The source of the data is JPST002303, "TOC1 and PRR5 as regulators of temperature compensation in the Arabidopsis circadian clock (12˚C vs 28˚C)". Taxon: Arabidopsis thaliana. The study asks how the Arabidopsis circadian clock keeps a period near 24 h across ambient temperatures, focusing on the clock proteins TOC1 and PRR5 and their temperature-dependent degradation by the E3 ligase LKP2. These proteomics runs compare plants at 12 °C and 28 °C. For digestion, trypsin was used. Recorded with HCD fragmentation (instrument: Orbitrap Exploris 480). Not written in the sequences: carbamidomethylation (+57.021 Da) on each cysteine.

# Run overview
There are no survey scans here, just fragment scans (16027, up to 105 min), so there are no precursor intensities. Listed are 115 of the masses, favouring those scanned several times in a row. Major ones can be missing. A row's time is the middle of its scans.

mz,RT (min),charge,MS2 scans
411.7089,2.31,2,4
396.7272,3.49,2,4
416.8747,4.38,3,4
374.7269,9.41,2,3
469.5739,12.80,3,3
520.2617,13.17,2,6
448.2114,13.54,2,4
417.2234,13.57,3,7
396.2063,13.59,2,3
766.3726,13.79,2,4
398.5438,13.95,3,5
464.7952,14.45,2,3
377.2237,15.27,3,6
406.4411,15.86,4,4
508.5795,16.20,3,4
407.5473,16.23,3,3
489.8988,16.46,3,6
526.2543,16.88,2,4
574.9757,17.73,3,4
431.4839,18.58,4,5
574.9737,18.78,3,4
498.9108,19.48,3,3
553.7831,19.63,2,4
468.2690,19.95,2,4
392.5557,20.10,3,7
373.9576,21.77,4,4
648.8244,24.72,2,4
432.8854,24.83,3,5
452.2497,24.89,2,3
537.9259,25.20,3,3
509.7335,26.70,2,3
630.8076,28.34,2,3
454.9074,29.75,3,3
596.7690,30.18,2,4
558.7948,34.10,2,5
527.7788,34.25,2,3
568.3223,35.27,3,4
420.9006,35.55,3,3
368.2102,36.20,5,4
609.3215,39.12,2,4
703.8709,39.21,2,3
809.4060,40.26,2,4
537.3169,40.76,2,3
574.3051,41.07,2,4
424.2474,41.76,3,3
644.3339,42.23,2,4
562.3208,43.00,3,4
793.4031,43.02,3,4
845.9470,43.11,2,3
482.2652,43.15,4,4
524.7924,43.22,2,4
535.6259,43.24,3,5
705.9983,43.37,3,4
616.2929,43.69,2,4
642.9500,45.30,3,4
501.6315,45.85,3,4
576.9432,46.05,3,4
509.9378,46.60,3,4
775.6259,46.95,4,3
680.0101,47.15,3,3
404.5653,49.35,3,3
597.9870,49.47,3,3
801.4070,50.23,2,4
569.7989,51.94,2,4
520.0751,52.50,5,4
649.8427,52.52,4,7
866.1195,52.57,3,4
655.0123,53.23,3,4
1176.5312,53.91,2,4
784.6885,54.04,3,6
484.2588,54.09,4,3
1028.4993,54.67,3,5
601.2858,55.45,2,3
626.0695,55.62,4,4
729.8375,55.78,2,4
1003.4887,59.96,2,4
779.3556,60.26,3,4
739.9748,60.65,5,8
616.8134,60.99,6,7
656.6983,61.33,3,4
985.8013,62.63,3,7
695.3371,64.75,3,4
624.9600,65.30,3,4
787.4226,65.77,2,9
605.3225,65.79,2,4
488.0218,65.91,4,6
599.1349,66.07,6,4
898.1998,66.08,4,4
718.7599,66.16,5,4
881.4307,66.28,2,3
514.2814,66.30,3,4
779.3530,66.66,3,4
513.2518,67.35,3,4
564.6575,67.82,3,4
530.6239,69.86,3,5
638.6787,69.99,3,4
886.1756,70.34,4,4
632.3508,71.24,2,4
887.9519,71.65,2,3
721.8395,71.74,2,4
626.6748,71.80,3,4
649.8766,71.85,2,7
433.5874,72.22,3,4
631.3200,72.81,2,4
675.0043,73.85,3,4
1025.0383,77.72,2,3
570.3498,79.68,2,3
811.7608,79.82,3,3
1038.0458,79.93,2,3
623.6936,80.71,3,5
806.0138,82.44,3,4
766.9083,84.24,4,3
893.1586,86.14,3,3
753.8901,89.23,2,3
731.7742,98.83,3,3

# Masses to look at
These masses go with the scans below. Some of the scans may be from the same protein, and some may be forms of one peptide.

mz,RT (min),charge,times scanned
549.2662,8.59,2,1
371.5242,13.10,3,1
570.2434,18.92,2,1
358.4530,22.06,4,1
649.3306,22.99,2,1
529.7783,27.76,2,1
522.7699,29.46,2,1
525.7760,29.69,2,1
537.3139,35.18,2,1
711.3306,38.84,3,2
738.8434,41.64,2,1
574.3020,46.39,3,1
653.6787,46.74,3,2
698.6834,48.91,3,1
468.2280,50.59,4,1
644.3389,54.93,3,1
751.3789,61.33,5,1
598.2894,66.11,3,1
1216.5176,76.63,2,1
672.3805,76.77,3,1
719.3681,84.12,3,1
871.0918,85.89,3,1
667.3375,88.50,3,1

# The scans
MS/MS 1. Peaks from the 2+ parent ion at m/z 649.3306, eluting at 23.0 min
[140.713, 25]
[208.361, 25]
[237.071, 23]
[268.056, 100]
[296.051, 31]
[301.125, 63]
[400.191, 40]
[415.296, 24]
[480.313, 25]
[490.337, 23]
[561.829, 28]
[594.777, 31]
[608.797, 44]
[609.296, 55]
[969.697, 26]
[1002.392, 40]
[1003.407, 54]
Assignment: YHVHSPESLTK
Certainty: 60%
Protein: Proteasome subunit alpha type-4-A (PAC1, O81148), if the peptide is right
Peak labels:
b2+ 301.13
b3+ 400.19

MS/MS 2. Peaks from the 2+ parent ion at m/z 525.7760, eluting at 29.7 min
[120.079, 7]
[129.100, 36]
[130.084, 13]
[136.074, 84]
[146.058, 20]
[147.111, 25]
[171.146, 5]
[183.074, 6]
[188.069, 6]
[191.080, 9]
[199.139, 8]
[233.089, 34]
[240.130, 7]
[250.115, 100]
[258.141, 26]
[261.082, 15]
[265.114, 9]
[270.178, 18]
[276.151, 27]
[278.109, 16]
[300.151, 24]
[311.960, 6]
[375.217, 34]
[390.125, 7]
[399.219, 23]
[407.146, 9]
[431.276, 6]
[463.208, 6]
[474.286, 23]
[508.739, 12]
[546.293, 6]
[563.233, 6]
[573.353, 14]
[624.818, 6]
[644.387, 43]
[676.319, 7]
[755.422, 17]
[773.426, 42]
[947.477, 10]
Assignment: NYEAVVVEK
Certainty: 99%
Protein: Cysteine proteinase inhibitor 4 (CYS4, Q84WT8)
Peak labels:
y1-H2O+ 129.10
y1-NH3+ 130.08
Y immonium 136.07
y1+ 147.11
VV-CO internal 171.15
VV internal 199.14
a2+ 250.12
y2-H2O+ 258.14
b2-NH3+ 261.08
AVV internal 270.18
y2+ 276.15
b2+ 278.11
EAV internal 300.15
y3+ 375.22
b3-NH3+ 390.13
EAVV internal 399.22
b3+ 407.15
YEAV internal 463.21
y4+ 474.29
y5+ 573.35
y6+ 644.39
b6+ 676.32
y7-H2O+ 755.42
y7+ 773.43

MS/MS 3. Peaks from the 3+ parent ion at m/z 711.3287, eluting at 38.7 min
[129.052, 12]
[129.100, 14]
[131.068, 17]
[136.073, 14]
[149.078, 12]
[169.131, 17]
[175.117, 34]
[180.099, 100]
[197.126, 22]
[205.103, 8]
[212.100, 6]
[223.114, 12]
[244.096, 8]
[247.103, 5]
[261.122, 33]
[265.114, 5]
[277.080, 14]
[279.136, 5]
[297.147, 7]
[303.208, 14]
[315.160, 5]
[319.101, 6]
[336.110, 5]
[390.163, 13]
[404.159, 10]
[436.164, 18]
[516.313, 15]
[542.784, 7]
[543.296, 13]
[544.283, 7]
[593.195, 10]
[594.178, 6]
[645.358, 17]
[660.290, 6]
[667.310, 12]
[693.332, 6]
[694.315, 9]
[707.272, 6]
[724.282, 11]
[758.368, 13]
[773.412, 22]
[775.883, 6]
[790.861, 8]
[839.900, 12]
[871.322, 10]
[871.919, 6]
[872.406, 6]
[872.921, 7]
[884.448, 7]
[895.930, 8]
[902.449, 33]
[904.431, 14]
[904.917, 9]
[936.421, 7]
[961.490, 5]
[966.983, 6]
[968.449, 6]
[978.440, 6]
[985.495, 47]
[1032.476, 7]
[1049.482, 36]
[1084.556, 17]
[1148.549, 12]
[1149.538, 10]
Assignment: no peptide assigned

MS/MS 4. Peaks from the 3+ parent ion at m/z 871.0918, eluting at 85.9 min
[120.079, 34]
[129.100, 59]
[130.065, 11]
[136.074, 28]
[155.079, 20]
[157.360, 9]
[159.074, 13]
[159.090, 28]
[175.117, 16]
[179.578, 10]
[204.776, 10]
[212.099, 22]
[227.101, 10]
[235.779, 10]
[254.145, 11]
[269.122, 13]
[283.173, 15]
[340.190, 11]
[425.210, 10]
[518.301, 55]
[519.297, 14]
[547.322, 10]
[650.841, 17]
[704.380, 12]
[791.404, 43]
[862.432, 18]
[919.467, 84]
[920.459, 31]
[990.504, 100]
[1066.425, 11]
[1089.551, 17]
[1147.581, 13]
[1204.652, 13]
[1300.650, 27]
Assignment: DFKGSADEFSIGGPGGVAGASWPVFR
Certainty: 60%
Protein: Eukaryotic translation initiation factor 3 subunit B (TIF3B1, Q9C5Z1), if the peptide is right
Peak labels:
F immonium 120.08
GP internal 155.08
SA internal 159.07
W immonium 159.09
y1+ 175.12
GGP internal 212.10
GGPG internal 269.12
y4+ 518.30
y13++ 650.84
y5+ 704.38
y6+ 791.40
y8+ 919.47
y9+ 990.50
b10-H2O+ 1066.43

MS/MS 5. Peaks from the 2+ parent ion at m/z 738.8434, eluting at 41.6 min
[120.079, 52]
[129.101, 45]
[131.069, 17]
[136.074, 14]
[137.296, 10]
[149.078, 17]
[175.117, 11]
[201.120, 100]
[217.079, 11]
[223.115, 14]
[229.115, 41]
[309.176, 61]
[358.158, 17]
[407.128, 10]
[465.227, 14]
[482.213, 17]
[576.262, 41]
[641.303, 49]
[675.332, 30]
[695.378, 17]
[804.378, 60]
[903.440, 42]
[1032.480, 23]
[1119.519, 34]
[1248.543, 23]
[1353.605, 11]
Assignment: DIESEVEVSQEGR
Certainty: 99%
Protein: Acyl-CoA-binding domain-containing protein 4 (ACBP4, Q9MA55)
Peak labels:
y1+ 175.12
a2+ 201.12
ES internal 217.08
b2+ 229.12
b3+ 358.16
y5+ 576.26
y6+ 675.33
y7+ 804.38
y8+ 903.44
y9+ 1032.48
y10+ 1119.52
y11+ 1248.54

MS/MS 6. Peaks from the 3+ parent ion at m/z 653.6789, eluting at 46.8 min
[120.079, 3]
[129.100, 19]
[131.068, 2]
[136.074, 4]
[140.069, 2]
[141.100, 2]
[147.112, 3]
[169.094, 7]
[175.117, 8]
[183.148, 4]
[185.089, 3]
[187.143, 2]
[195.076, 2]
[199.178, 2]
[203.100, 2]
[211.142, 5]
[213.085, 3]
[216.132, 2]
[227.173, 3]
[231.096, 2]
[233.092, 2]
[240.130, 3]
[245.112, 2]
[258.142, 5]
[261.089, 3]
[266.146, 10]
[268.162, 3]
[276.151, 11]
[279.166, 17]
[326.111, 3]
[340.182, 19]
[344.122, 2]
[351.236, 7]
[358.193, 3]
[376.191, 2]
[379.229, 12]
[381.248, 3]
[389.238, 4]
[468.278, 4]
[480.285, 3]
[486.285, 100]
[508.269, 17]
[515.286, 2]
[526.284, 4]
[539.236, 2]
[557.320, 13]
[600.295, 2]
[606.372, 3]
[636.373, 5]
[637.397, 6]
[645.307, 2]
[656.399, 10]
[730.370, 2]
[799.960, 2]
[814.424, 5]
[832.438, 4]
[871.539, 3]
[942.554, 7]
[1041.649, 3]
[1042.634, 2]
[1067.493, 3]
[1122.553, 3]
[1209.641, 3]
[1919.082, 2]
Assignment: ETMEEQGLVASKPVAITR
Certainty: 90%
Protein: Uncharacterized protein At4g13200, chloroplastic (At4g13200, Q8LDV3)
Peak labels:
y1+ 175.12
a2+ 203.10
b2-H2O+ 213.09
b2+ 231.10
b3-H2O+ 344.12
y12++ 606.37
y6+ 656.40
y8+ 871.54
y9+ 942.55
y10+ 1041.65

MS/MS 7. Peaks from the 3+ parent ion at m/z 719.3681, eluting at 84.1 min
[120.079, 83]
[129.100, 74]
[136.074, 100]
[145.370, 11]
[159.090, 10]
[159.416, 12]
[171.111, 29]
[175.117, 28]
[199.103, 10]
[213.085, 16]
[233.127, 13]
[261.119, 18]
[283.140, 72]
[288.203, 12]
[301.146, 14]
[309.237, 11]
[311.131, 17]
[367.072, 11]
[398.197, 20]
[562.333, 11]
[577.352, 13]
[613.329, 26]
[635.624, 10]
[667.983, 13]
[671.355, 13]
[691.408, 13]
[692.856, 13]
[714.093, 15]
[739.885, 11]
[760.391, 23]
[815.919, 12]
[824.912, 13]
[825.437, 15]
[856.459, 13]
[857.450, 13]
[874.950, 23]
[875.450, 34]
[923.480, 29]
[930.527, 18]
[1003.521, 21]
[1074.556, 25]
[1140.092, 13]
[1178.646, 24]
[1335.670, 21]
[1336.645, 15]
Assignment: YFPTQALNFAFKDYFKR
Certainty: 99%
Protein: ADP,ATP carrier protein 1, mitochondrial (AAC1, P31167) (or a close relative)
Peak labels:
F immonium 120.08
Y immonium 136.07
y1+ 175.12
a2+ 283.14
TQA internal 301.15
b2+ 311.13
PTQA internal 398.20
y4+ 613.33
y12++ 760.39
y13-NH3++ 815.92
y6+ 856.46
y14++ 874.95
y14++ isotope 875.45
y15++ 923.48
y7+ 1003.52
y8+ 1074.56
y10+ 1335.67

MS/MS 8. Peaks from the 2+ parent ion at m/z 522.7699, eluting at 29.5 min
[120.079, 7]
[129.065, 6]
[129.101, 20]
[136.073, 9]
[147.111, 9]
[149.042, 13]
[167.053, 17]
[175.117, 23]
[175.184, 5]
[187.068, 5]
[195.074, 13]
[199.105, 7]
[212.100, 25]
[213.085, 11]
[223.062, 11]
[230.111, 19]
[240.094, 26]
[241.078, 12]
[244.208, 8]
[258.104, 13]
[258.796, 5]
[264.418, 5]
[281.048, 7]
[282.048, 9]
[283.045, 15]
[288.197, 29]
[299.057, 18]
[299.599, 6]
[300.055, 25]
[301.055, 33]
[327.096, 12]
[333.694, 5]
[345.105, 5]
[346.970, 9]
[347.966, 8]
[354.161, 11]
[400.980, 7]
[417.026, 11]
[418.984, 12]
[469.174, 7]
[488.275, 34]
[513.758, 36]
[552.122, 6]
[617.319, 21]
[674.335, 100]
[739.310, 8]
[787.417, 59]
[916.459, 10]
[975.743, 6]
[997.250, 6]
Assignment: QELGEAELR
Certainty: 99%
Protein: Acyl-CoA-binding domain-containing protein 4 (ACBP4, Q9MA55)
Peak labels:
y1+ 175.12
GE internal 187.07
a2+ 230.11
b2-H2O+ 240.09
b2-NH3+ 241.08
b2+ 258.10
y2+ 288.20
b3-NH3+ 354.16
y4+ 488.28
p-H2O++ 513.76
y5+ 617.32
y6+ 674.34
b7-H2O+ 739.31
y7+ 787.42
y8+ 916.46

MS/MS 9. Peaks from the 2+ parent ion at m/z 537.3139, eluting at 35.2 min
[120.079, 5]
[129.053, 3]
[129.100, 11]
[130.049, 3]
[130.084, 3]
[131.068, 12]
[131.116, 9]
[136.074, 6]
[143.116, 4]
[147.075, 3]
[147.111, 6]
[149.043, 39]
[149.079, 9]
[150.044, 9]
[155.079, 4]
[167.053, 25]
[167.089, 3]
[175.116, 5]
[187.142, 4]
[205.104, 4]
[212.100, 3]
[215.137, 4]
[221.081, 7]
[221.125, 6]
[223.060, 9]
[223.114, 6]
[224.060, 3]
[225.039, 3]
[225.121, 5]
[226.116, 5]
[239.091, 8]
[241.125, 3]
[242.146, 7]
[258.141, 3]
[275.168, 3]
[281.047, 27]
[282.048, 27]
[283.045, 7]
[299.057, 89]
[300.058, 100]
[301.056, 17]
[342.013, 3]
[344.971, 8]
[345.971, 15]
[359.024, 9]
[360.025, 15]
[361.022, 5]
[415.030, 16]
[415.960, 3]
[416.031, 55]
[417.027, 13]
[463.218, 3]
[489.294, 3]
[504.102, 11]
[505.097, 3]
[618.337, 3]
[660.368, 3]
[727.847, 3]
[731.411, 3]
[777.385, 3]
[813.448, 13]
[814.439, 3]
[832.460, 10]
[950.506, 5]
Assignment: LQTLETLQK
Certainty: 80%
Protein: Acyl-CoA-binding domain-containing protein 4 (ACBP4, Q9MA55), if the peptide is right
Peak labels:
y1-H2O+ 129.10
y1-NH3+ 130.08
y1+ 147.11
b2-NH3+ 225.12
b2+ 242.15
y2-NH3+ 258.14
y2+ 275.17
y4+ 489.29
y5+ 618.34
y7+ 832.46

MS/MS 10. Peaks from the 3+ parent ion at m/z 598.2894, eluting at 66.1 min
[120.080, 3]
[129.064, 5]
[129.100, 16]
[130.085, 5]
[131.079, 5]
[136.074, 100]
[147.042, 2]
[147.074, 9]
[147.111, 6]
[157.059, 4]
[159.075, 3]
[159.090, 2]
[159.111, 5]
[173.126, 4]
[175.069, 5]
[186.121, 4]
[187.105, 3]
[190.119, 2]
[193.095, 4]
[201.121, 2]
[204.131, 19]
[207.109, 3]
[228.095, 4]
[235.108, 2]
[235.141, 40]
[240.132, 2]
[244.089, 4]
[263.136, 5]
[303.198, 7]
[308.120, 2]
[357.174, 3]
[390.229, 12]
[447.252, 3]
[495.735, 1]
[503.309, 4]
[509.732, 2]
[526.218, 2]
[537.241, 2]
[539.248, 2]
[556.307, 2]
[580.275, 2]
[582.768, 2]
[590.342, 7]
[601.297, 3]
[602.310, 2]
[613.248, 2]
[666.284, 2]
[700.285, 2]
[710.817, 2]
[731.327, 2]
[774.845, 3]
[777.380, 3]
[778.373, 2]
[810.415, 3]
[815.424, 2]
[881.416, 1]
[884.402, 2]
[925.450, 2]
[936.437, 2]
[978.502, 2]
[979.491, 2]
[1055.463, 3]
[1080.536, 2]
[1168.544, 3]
Assignment: not identified

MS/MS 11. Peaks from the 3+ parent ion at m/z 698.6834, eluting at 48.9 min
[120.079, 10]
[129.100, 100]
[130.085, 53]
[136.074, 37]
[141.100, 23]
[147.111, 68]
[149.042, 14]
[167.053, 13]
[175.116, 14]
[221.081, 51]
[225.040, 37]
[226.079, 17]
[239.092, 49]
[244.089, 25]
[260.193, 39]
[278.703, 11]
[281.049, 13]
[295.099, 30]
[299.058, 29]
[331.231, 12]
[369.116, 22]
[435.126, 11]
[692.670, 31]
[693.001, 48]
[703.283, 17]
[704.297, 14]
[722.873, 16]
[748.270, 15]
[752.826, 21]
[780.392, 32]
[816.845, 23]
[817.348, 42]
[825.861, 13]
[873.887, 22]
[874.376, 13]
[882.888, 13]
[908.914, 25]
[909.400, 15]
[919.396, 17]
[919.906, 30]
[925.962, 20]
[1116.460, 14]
Assignment: QDYKDDATREEAVELALK
Certainty: 90%
Protein: Proteasome subunit alpha type-4-A (PAC1, O81148)
Peak labels:
y1-H2O+ 129.10
y1-NH3+ 130.09
Y immonium 136.07
y1+ 147.11
b2-H2O+ 226.08
b2+ 244.09
y2+ 260.19
y3+ 331.23
p-H2O+++ 692.67
p-NH3+++ 693.00
b12-NH3++ 703.28
y13++ 722.87
b6-NH3+ 748.27
b13-NH3++ 752.83
y14++ 780.39
b14-H2O++ 816.85
b14-NH3++ 817.35
b14++ 825.86
b15-NH3++ 873.89
b16-H2O++ 908.91
b16-NH3++ 909.40
y16++ 925.96

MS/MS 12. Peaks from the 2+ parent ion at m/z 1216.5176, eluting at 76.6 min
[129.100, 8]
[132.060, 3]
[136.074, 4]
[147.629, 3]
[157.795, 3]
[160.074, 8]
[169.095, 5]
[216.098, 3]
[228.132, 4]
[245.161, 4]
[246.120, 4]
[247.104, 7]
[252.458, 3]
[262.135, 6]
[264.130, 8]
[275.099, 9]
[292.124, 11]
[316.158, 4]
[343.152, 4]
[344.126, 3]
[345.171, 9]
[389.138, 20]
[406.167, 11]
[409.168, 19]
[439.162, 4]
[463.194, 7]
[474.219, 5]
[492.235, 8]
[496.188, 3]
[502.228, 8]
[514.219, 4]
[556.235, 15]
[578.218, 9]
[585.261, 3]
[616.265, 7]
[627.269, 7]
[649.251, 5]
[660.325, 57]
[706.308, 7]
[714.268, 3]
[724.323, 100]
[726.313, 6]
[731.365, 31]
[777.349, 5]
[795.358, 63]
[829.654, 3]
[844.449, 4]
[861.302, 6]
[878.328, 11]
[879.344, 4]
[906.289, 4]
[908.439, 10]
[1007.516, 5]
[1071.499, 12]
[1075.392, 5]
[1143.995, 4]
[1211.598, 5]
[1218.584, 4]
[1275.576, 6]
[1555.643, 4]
Assignment: RCM[Oxidation]IFDCQMHEKYEPESR
Certainty: 35%
Could also be: RCMIFDCQM[Oxidation]HEKYEPESR (confidence 20%)
The site of the modification is ambiguous.
Protein: MEDEA (MEDEA, C0KG94), if the peptide is right
Peak labels, taking the likeliest candidate:
Y immonium 136.07
b5-CH4SO+ 660.33
b5-H2O+ 706.31
b5+ 724.32
y7+ 908.44

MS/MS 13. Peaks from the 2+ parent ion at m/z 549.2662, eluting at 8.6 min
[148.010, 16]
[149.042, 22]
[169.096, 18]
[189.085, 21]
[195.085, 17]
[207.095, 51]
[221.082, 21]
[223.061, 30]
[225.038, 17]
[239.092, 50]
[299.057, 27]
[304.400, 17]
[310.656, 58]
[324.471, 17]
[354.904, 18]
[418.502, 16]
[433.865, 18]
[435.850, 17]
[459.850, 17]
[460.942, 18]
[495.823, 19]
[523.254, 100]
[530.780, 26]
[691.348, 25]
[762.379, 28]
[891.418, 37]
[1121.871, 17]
Assignment: HGVTQPAAETS
Certainty: 99%
Protein: Proteasome subunit alpha type-4-A (PAC1, O81148) (or a close relative)
Peak labels:
PA internal 169.10
y2-H2O+ 189.09
b2+ 195.09
y2+ 207.10
b6++ 310.66
b5+ 523.25
b7+ 691.35
b8+ 762.38
b9+ 891.42

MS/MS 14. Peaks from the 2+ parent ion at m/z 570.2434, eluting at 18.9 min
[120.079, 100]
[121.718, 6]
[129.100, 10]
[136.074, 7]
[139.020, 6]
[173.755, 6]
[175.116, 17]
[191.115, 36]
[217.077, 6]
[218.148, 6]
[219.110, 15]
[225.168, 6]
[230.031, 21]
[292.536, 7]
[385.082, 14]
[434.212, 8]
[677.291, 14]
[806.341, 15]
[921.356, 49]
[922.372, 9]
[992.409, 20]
Assignment: FADENEQMR
Certainty: 99%
Protein: Polyadenylate-binding protein RBP45A (RBP45A, Q9FPJ8)
Peak labels:
F immonium 120.08
y1+ 175.12
a2+ 191.12
b2+ 219.11
y3+ 434.21
y5+ 677.29
y6+ 806.34
y7+ 921.36
y8+ 992.41

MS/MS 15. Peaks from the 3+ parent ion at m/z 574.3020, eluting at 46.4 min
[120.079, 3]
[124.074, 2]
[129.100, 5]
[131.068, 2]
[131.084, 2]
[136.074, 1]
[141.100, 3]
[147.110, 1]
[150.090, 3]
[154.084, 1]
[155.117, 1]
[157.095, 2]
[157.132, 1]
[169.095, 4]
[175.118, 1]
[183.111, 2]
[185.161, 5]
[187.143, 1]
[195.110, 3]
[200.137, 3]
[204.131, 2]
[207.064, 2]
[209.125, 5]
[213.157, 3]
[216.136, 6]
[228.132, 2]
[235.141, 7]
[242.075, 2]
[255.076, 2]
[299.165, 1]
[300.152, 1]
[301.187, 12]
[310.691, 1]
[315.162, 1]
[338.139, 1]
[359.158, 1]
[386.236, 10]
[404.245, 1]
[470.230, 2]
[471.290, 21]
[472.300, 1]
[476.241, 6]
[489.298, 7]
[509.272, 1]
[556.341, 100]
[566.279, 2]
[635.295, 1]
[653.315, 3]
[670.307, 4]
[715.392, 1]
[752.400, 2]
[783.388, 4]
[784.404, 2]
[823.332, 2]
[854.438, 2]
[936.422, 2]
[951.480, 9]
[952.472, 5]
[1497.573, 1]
Assignment: QVALDSGVPAIAEHEGK
Certainty: 90%
Protein: DNA-directed RNA polymerase subunit beta (rpoB, P50546)
Peak labels:
y1-H2O+ 129.10
y1+ 147.11
a2+ 200.14
y2+ 204.13
b2+ 228.13
b3+ 299.17
y3-H2O+ 315.16
y4+ 470.23
y9++ 476.24
b7-H2O+ 653.32
y6+ 670.31
y7+ 783.39
y9+ 951.48

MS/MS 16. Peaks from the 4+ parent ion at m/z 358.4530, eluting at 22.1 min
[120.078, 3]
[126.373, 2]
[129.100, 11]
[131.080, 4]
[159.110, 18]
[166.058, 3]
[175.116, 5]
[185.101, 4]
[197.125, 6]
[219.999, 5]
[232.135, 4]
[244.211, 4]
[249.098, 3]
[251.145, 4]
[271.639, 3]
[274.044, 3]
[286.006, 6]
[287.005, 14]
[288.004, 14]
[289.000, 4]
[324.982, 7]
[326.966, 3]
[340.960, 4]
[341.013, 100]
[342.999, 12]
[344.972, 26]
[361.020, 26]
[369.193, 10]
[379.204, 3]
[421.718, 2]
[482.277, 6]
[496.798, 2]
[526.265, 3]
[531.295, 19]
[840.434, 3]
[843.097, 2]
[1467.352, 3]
Assignment: LIHQVDDKIHGR
Certainty: 90%
Protein: DNA-directed RNA polymerase subunit beta (rpoB, P50546)
Peak labels:
y1+ 175.12
y3++ 185.10
y2+ 232.14
y3+ 369.19
y4+ 482.28

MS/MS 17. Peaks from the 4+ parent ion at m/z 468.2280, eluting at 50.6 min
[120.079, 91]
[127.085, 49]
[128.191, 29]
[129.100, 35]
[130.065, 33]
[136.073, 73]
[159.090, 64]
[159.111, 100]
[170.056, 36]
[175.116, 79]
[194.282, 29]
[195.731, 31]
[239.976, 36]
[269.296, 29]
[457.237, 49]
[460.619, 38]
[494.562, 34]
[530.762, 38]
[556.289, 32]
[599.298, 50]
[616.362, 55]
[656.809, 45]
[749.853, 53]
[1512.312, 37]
Assignment: GQSVWDHFSNRFPHR
Certainty: 90%
Protein: Beta-glucosidase 26, peroxisomal (BGLU26, O64883)
Peak labels:
F immonium 120.08
W immonium 159.09
y1+ 175.12
y7++ 457.24
y8++ 530.76
y4+ 556.29
y9++ 599.30
y10++ 656.81
y11++ 749.85

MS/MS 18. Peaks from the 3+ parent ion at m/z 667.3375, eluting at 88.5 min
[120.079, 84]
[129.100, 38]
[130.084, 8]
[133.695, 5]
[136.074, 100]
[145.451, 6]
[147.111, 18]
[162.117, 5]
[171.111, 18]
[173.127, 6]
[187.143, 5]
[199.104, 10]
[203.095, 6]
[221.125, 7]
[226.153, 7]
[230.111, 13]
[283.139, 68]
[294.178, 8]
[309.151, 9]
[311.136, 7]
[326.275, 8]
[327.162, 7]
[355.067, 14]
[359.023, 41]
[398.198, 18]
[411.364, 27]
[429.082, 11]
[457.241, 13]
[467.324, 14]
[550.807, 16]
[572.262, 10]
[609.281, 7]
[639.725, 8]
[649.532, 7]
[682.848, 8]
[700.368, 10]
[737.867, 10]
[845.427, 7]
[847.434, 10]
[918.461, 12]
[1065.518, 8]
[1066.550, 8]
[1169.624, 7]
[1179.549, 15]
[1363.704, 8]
Against scan 7, this peptide measures about 156.09 Da lighter. Shared peaks include scan 7's b2+. Shifted by that mass, divided by the ion's charge: scan 7's y4+ to 457.24 (y3+ here), y6+ to 700.37 (y5+ here), y7+ to 847.43 (y6+ here), y8+ to 918.46 (y7+ here), y15++ to 845.43 (y14++ here).
Assignment: YFPTQALNFAFKDYFK
Certainty: 99%
Protein: ADP,ATP carrier protein 1, mitochondrial (AAC1, P31167) (or a close relative)
Peak labels:
F immonium 120.08
y1-H2O+ 129.10
y1-NH3+ 130.08
Y immonium 136.07
y1+ 147.11
PT-CO internal 171.11
PT internal 199.10
TQ internal 230.11
a2+ 283.14
y2+ 294.18
PTQ-H2O internal 309.15
b2+ 311.14
PTQ internal 327.16
PTQA internal 398.20
y3+ 457.24
y4+ 572.26
y5+ 700.37
y12-NH3++ 737.87
y14++ 845.43
y6+ 847.43
y7+ 918.46
y8+ 1065.52
y11+ 1363.70

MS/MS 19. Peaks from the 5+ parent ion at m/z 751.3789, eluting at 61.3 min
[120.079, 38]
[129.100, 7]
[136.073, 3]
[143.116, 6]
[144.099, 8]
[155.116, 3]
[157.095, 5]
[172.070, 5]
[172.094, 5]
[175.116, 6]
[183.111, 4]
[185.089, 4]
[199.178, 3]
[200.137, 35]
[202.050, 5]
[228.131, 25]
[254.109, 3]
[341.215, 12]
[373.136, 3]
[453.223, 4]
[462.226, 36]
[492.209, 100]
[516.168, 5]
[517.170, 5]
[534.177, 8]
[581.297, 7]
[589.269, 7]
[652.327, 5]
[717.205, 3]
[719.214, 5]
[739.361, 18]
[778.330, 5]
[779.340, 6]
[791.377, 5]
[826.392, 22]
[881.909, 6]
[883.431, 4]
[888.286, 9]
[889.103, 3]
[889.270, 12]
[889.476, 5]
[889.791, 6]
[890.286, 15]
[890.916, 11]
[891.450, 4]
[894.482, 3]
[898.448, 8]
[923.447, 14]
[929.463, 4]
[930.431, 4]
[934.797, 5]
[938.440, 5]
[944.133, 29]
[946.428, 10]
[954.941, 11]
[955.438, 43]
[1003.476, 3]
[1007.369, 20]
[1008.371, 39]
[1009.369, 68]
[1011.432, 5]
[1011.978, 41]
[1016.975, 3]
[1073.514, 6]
Assignment: not identified

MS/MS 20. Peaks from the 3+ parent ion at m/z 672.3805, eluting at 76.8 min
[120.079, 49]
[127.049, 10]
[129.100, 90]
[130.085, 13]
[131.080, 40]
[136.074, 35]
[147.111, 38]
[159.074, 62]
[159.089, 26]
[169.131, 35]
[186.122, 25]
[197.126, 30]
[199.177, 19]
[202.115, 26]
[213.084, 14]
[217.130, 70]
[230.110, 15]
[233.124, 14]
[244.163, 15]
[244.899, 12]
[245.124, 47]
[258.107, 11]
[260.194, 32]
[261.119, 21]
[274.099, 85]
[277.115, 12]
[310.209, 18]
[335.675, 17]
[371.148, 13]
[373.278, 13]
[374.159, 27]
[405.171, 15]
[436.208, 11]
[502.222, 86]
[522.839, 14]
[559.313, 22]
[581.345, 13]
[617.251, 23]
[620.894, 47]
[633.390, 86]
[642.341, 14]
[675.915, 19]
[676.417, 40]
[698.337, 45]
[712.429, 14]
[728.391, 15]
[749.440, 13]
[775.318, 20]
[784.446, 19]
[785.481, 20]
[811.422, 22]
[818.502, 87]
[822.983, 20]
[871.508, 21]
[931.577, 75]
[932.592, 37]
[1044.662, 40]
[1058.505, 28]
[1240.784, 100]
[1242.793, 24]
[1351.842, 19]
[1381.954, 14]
Assignment: TGDPFEQPVIIGKPYILK
Certainty: 99%
Protein: DNA-directed RNA polymerase subunit beta (rpoB, P50546)
Peak labels:
F immonium 120.08
y1-H2O+ 129.10
y1-NH3+ 130.09
a2+ 131.08
Y immonium 136.07
y1+ 147.11
b2+ 159.07
PV-CO internal 169.13
GK internal 186.12
PV internal 197.13
DP internal 213.08
PF-CO internal 217.13
EQ-CO internal 230.11
PY-CO internal 233.12
PF internal 245.12
EQ internal 258.11
y2+ 260.19
PY internal 261.12
b3+ 274.10
FE internal 277.12
PVI internal 310.21
b4+ 371.15
y3+ 373.28
FEQ internal 405.17
PFEQ internal 502.22
y9++ 522.84
y11++ 620.89
y5+ 633.39
y12-NH3++ 676.42
y13++ 749.44
b7+ 775.32
y7+ 818.50
y14++ 822.98
y15++ 871.51
y8+ 931.58
y9+ 1044.66
y11+ 1240.78

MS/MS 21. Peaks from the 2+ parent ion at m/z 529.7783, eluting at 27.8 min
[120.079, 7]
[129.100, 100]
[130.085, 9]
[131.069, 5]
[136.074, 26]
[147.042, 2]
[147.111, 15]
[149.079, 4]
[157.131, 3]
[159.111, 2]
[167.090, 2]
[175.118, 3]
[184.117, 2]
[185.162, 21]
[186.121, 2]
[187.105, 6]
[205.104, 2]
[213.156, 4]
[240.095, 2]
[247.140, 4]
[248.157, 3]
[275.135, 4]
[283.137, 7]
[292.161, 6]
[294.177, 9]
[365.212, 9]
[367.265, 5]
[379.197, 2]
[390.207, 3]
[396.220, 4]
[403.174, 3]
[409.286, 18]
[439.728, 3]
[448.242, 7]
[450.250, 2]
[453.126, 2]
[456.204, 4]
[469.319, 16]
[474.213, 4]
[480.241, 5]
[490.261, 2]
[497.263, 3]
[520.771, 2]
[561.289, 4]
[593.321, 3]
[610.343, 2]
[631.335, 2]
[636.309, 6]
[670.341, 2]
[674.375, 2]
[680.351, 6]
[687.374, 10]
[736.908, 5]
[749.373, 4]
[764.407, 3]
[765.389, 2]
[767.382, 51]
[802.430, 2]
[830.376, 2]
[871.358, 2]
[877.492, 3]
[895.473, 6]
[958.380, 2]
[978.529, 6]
Assignment: YKSSLDAFK
Certainty: 99%
Protein: ADP,ATP carrier protein 1, mitochondrial (AAC1, P31167)
Peak labels:
F immonium 120.08
y1-H2O+ 129.10
y1-NH3+ 130.09
Y immonium 136.07
y1+ 147.11
b2-NH3+ 275.14
b2+ 292.16
y2+ 294.18
y3+ 365.21
b3+ 379.20
SSLD internal 403.17
y8-NH3++ 439.73
y8++ 448.24
y4+ 480.24
p-H2O++ 520.77
b5-H2O+ 561.29
y5+ 593.32
y6+ 680.35
y7-H2O+ 749.37
y7+ 767.38
y8+ 895.47

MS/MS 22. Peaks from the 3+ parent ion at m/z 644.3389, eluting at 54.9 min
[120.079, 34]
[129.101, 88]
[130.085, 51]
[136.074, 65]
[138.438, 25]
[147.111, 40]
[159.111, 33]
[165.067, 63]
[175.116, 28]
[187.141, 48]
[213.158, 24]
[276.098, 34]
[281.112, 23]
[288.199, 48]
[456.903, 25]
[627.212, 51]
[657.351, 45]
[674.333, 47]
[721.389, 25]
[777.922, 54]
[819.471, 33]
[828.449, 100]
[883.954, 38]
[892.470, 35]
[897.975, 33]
Against scan 8, the neutral mass is about 886.47 Da heavier. Recurring here: that scan's y1+, y2+ and y6+.
Assignment: M[Oxidation]QTLQLRQELGEAELR
Certainty: 90%
Protein: Acyl-CoA-binding domain-containing protein 4 (ACBP4, Q9MA55)
Peak labels:
y1+ 175.12
b2+ 276.10
y2+ 288.20
y11++ 657.35
y6+ 674.33
y12++ 721.39
y13++ 777.92
y14++ 828.45
y15-NH3++ 883.95
y15++ 892.47

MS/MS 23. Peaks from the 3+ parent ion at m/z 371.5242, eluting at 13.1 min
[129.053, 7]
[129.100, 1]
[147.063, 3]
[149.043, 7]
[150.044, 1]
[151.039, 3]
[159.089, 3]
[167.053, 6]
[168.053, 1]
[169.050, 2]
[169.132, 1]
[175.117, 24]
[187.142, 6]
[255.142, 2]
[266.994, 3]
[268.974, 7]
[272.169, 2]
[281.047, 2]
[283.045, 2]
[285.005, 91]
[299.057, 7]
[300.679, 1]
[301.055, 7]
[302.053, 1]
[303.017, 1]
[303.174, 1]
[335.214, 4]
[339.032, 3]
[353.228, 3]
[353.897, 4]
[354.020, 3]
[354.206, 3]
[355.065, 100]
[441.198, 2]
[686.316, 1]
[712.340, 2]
Assignment: TLWGSQHQR
Certainty: 90%
Protein: Xyloglucan endotransglucosylase/hydrolase protein 31 (XTH31, P93046)
Peak labels:
W immonium 159.09
y1+ 175.12
a2+ 187.14
y2+ 303.17
y7-NH3++ 441.20
y6+ 712.34

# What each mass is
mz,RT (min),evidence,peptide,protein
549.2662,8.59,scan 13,HGVTQPAAETS,PAC1 (or a close relative)
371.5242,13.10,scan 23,TLWGSQHQR,XTH31
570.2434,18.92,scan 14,FADENEQMR,RBP45A
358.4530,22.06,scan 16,LIHQVDDKIHGR,rpoB
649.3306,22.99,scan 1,YHVHSPESLTK (uncertain),"PAC1, if the peptide is right"
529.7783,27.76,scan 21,YKSSLDAFK,AAC1
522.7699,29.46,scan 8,QELGEAELR,ACBP4
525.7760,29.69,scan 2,NYEAVVVEK,CYS4
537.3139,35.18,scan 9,LQTLETLQK (uncertain),"ACBP4, if the peptide is right"
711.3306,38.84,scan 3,not assigned,-
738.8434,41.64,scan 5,DIESEVEVSQEGR,ACBP4
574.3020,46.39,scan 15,QVALDSGVPAIAEHEGK,rpoB
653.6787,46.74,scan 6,ETMEEQGLVASKPVAITR,At4g13200
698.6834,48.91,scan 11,QDYKDDATREEAVELALK,PAC1
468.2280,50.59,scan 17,GQSVWDHFSNRFPHR,BGLU26
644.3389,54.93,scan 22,M[Oxidation]QTLQLRQELGEAELR,ACBP4
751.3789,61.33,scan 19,not assigned,-
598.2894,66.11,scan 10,not assigned,-
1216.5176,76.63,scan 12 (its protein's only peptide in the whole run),RCM[Oxidation]IFDCQMHEKYEPESR (only a guess),"MEDEA, if the peptide is right (rests on one peptide)"
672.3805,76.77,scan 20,TGDPFEQPVIIGKPYILK,rpoB
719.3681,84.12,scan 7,YFPTQALNFAFKDYFKR,AAC1 (or a close relative)
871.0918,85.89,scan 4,DFKGSADEFSIGGPGGVAGASWPVFR (uncertain),"TIF3B1, if the peptide is right"
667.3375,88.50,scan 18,YFPTQALNFAFKDYFK,AAC1 (or a close relative)

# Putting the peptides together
- Scans 5, 8 and 22: 3 peptides of Acyl-CoA-binding domain-containing protein 4 (ACBP4, Q9MA55). These scans cover residues 512-524 and 566-581 of its 668 residues. Scan 9 may belong here too.
- Scans 7, 18 and 21: 3 peptides of ADP,ATP carrier protein 1, mitochondrial (AAC1, P31167). These scans cover residues 154-170 and 324-332 of its 381 residues. 2 of the peptides could also come from a close relative.
- Scans 11 and 13: 2 peptides of Proteasome subunit alpha type-4-A (PAC1, O81148). These scans cover residues 177-194 and 240-250 of its 250 residues. 1 of the peptides could also come from a close relative. Scan 1 may belong here too.
- Scans 15, 16 and 20: 3 peptides of DNA-directed RNA polymerase subunit beta (rpoB, P50546). These scans cover residues 572-588 and 934-963 of its 1072 residues.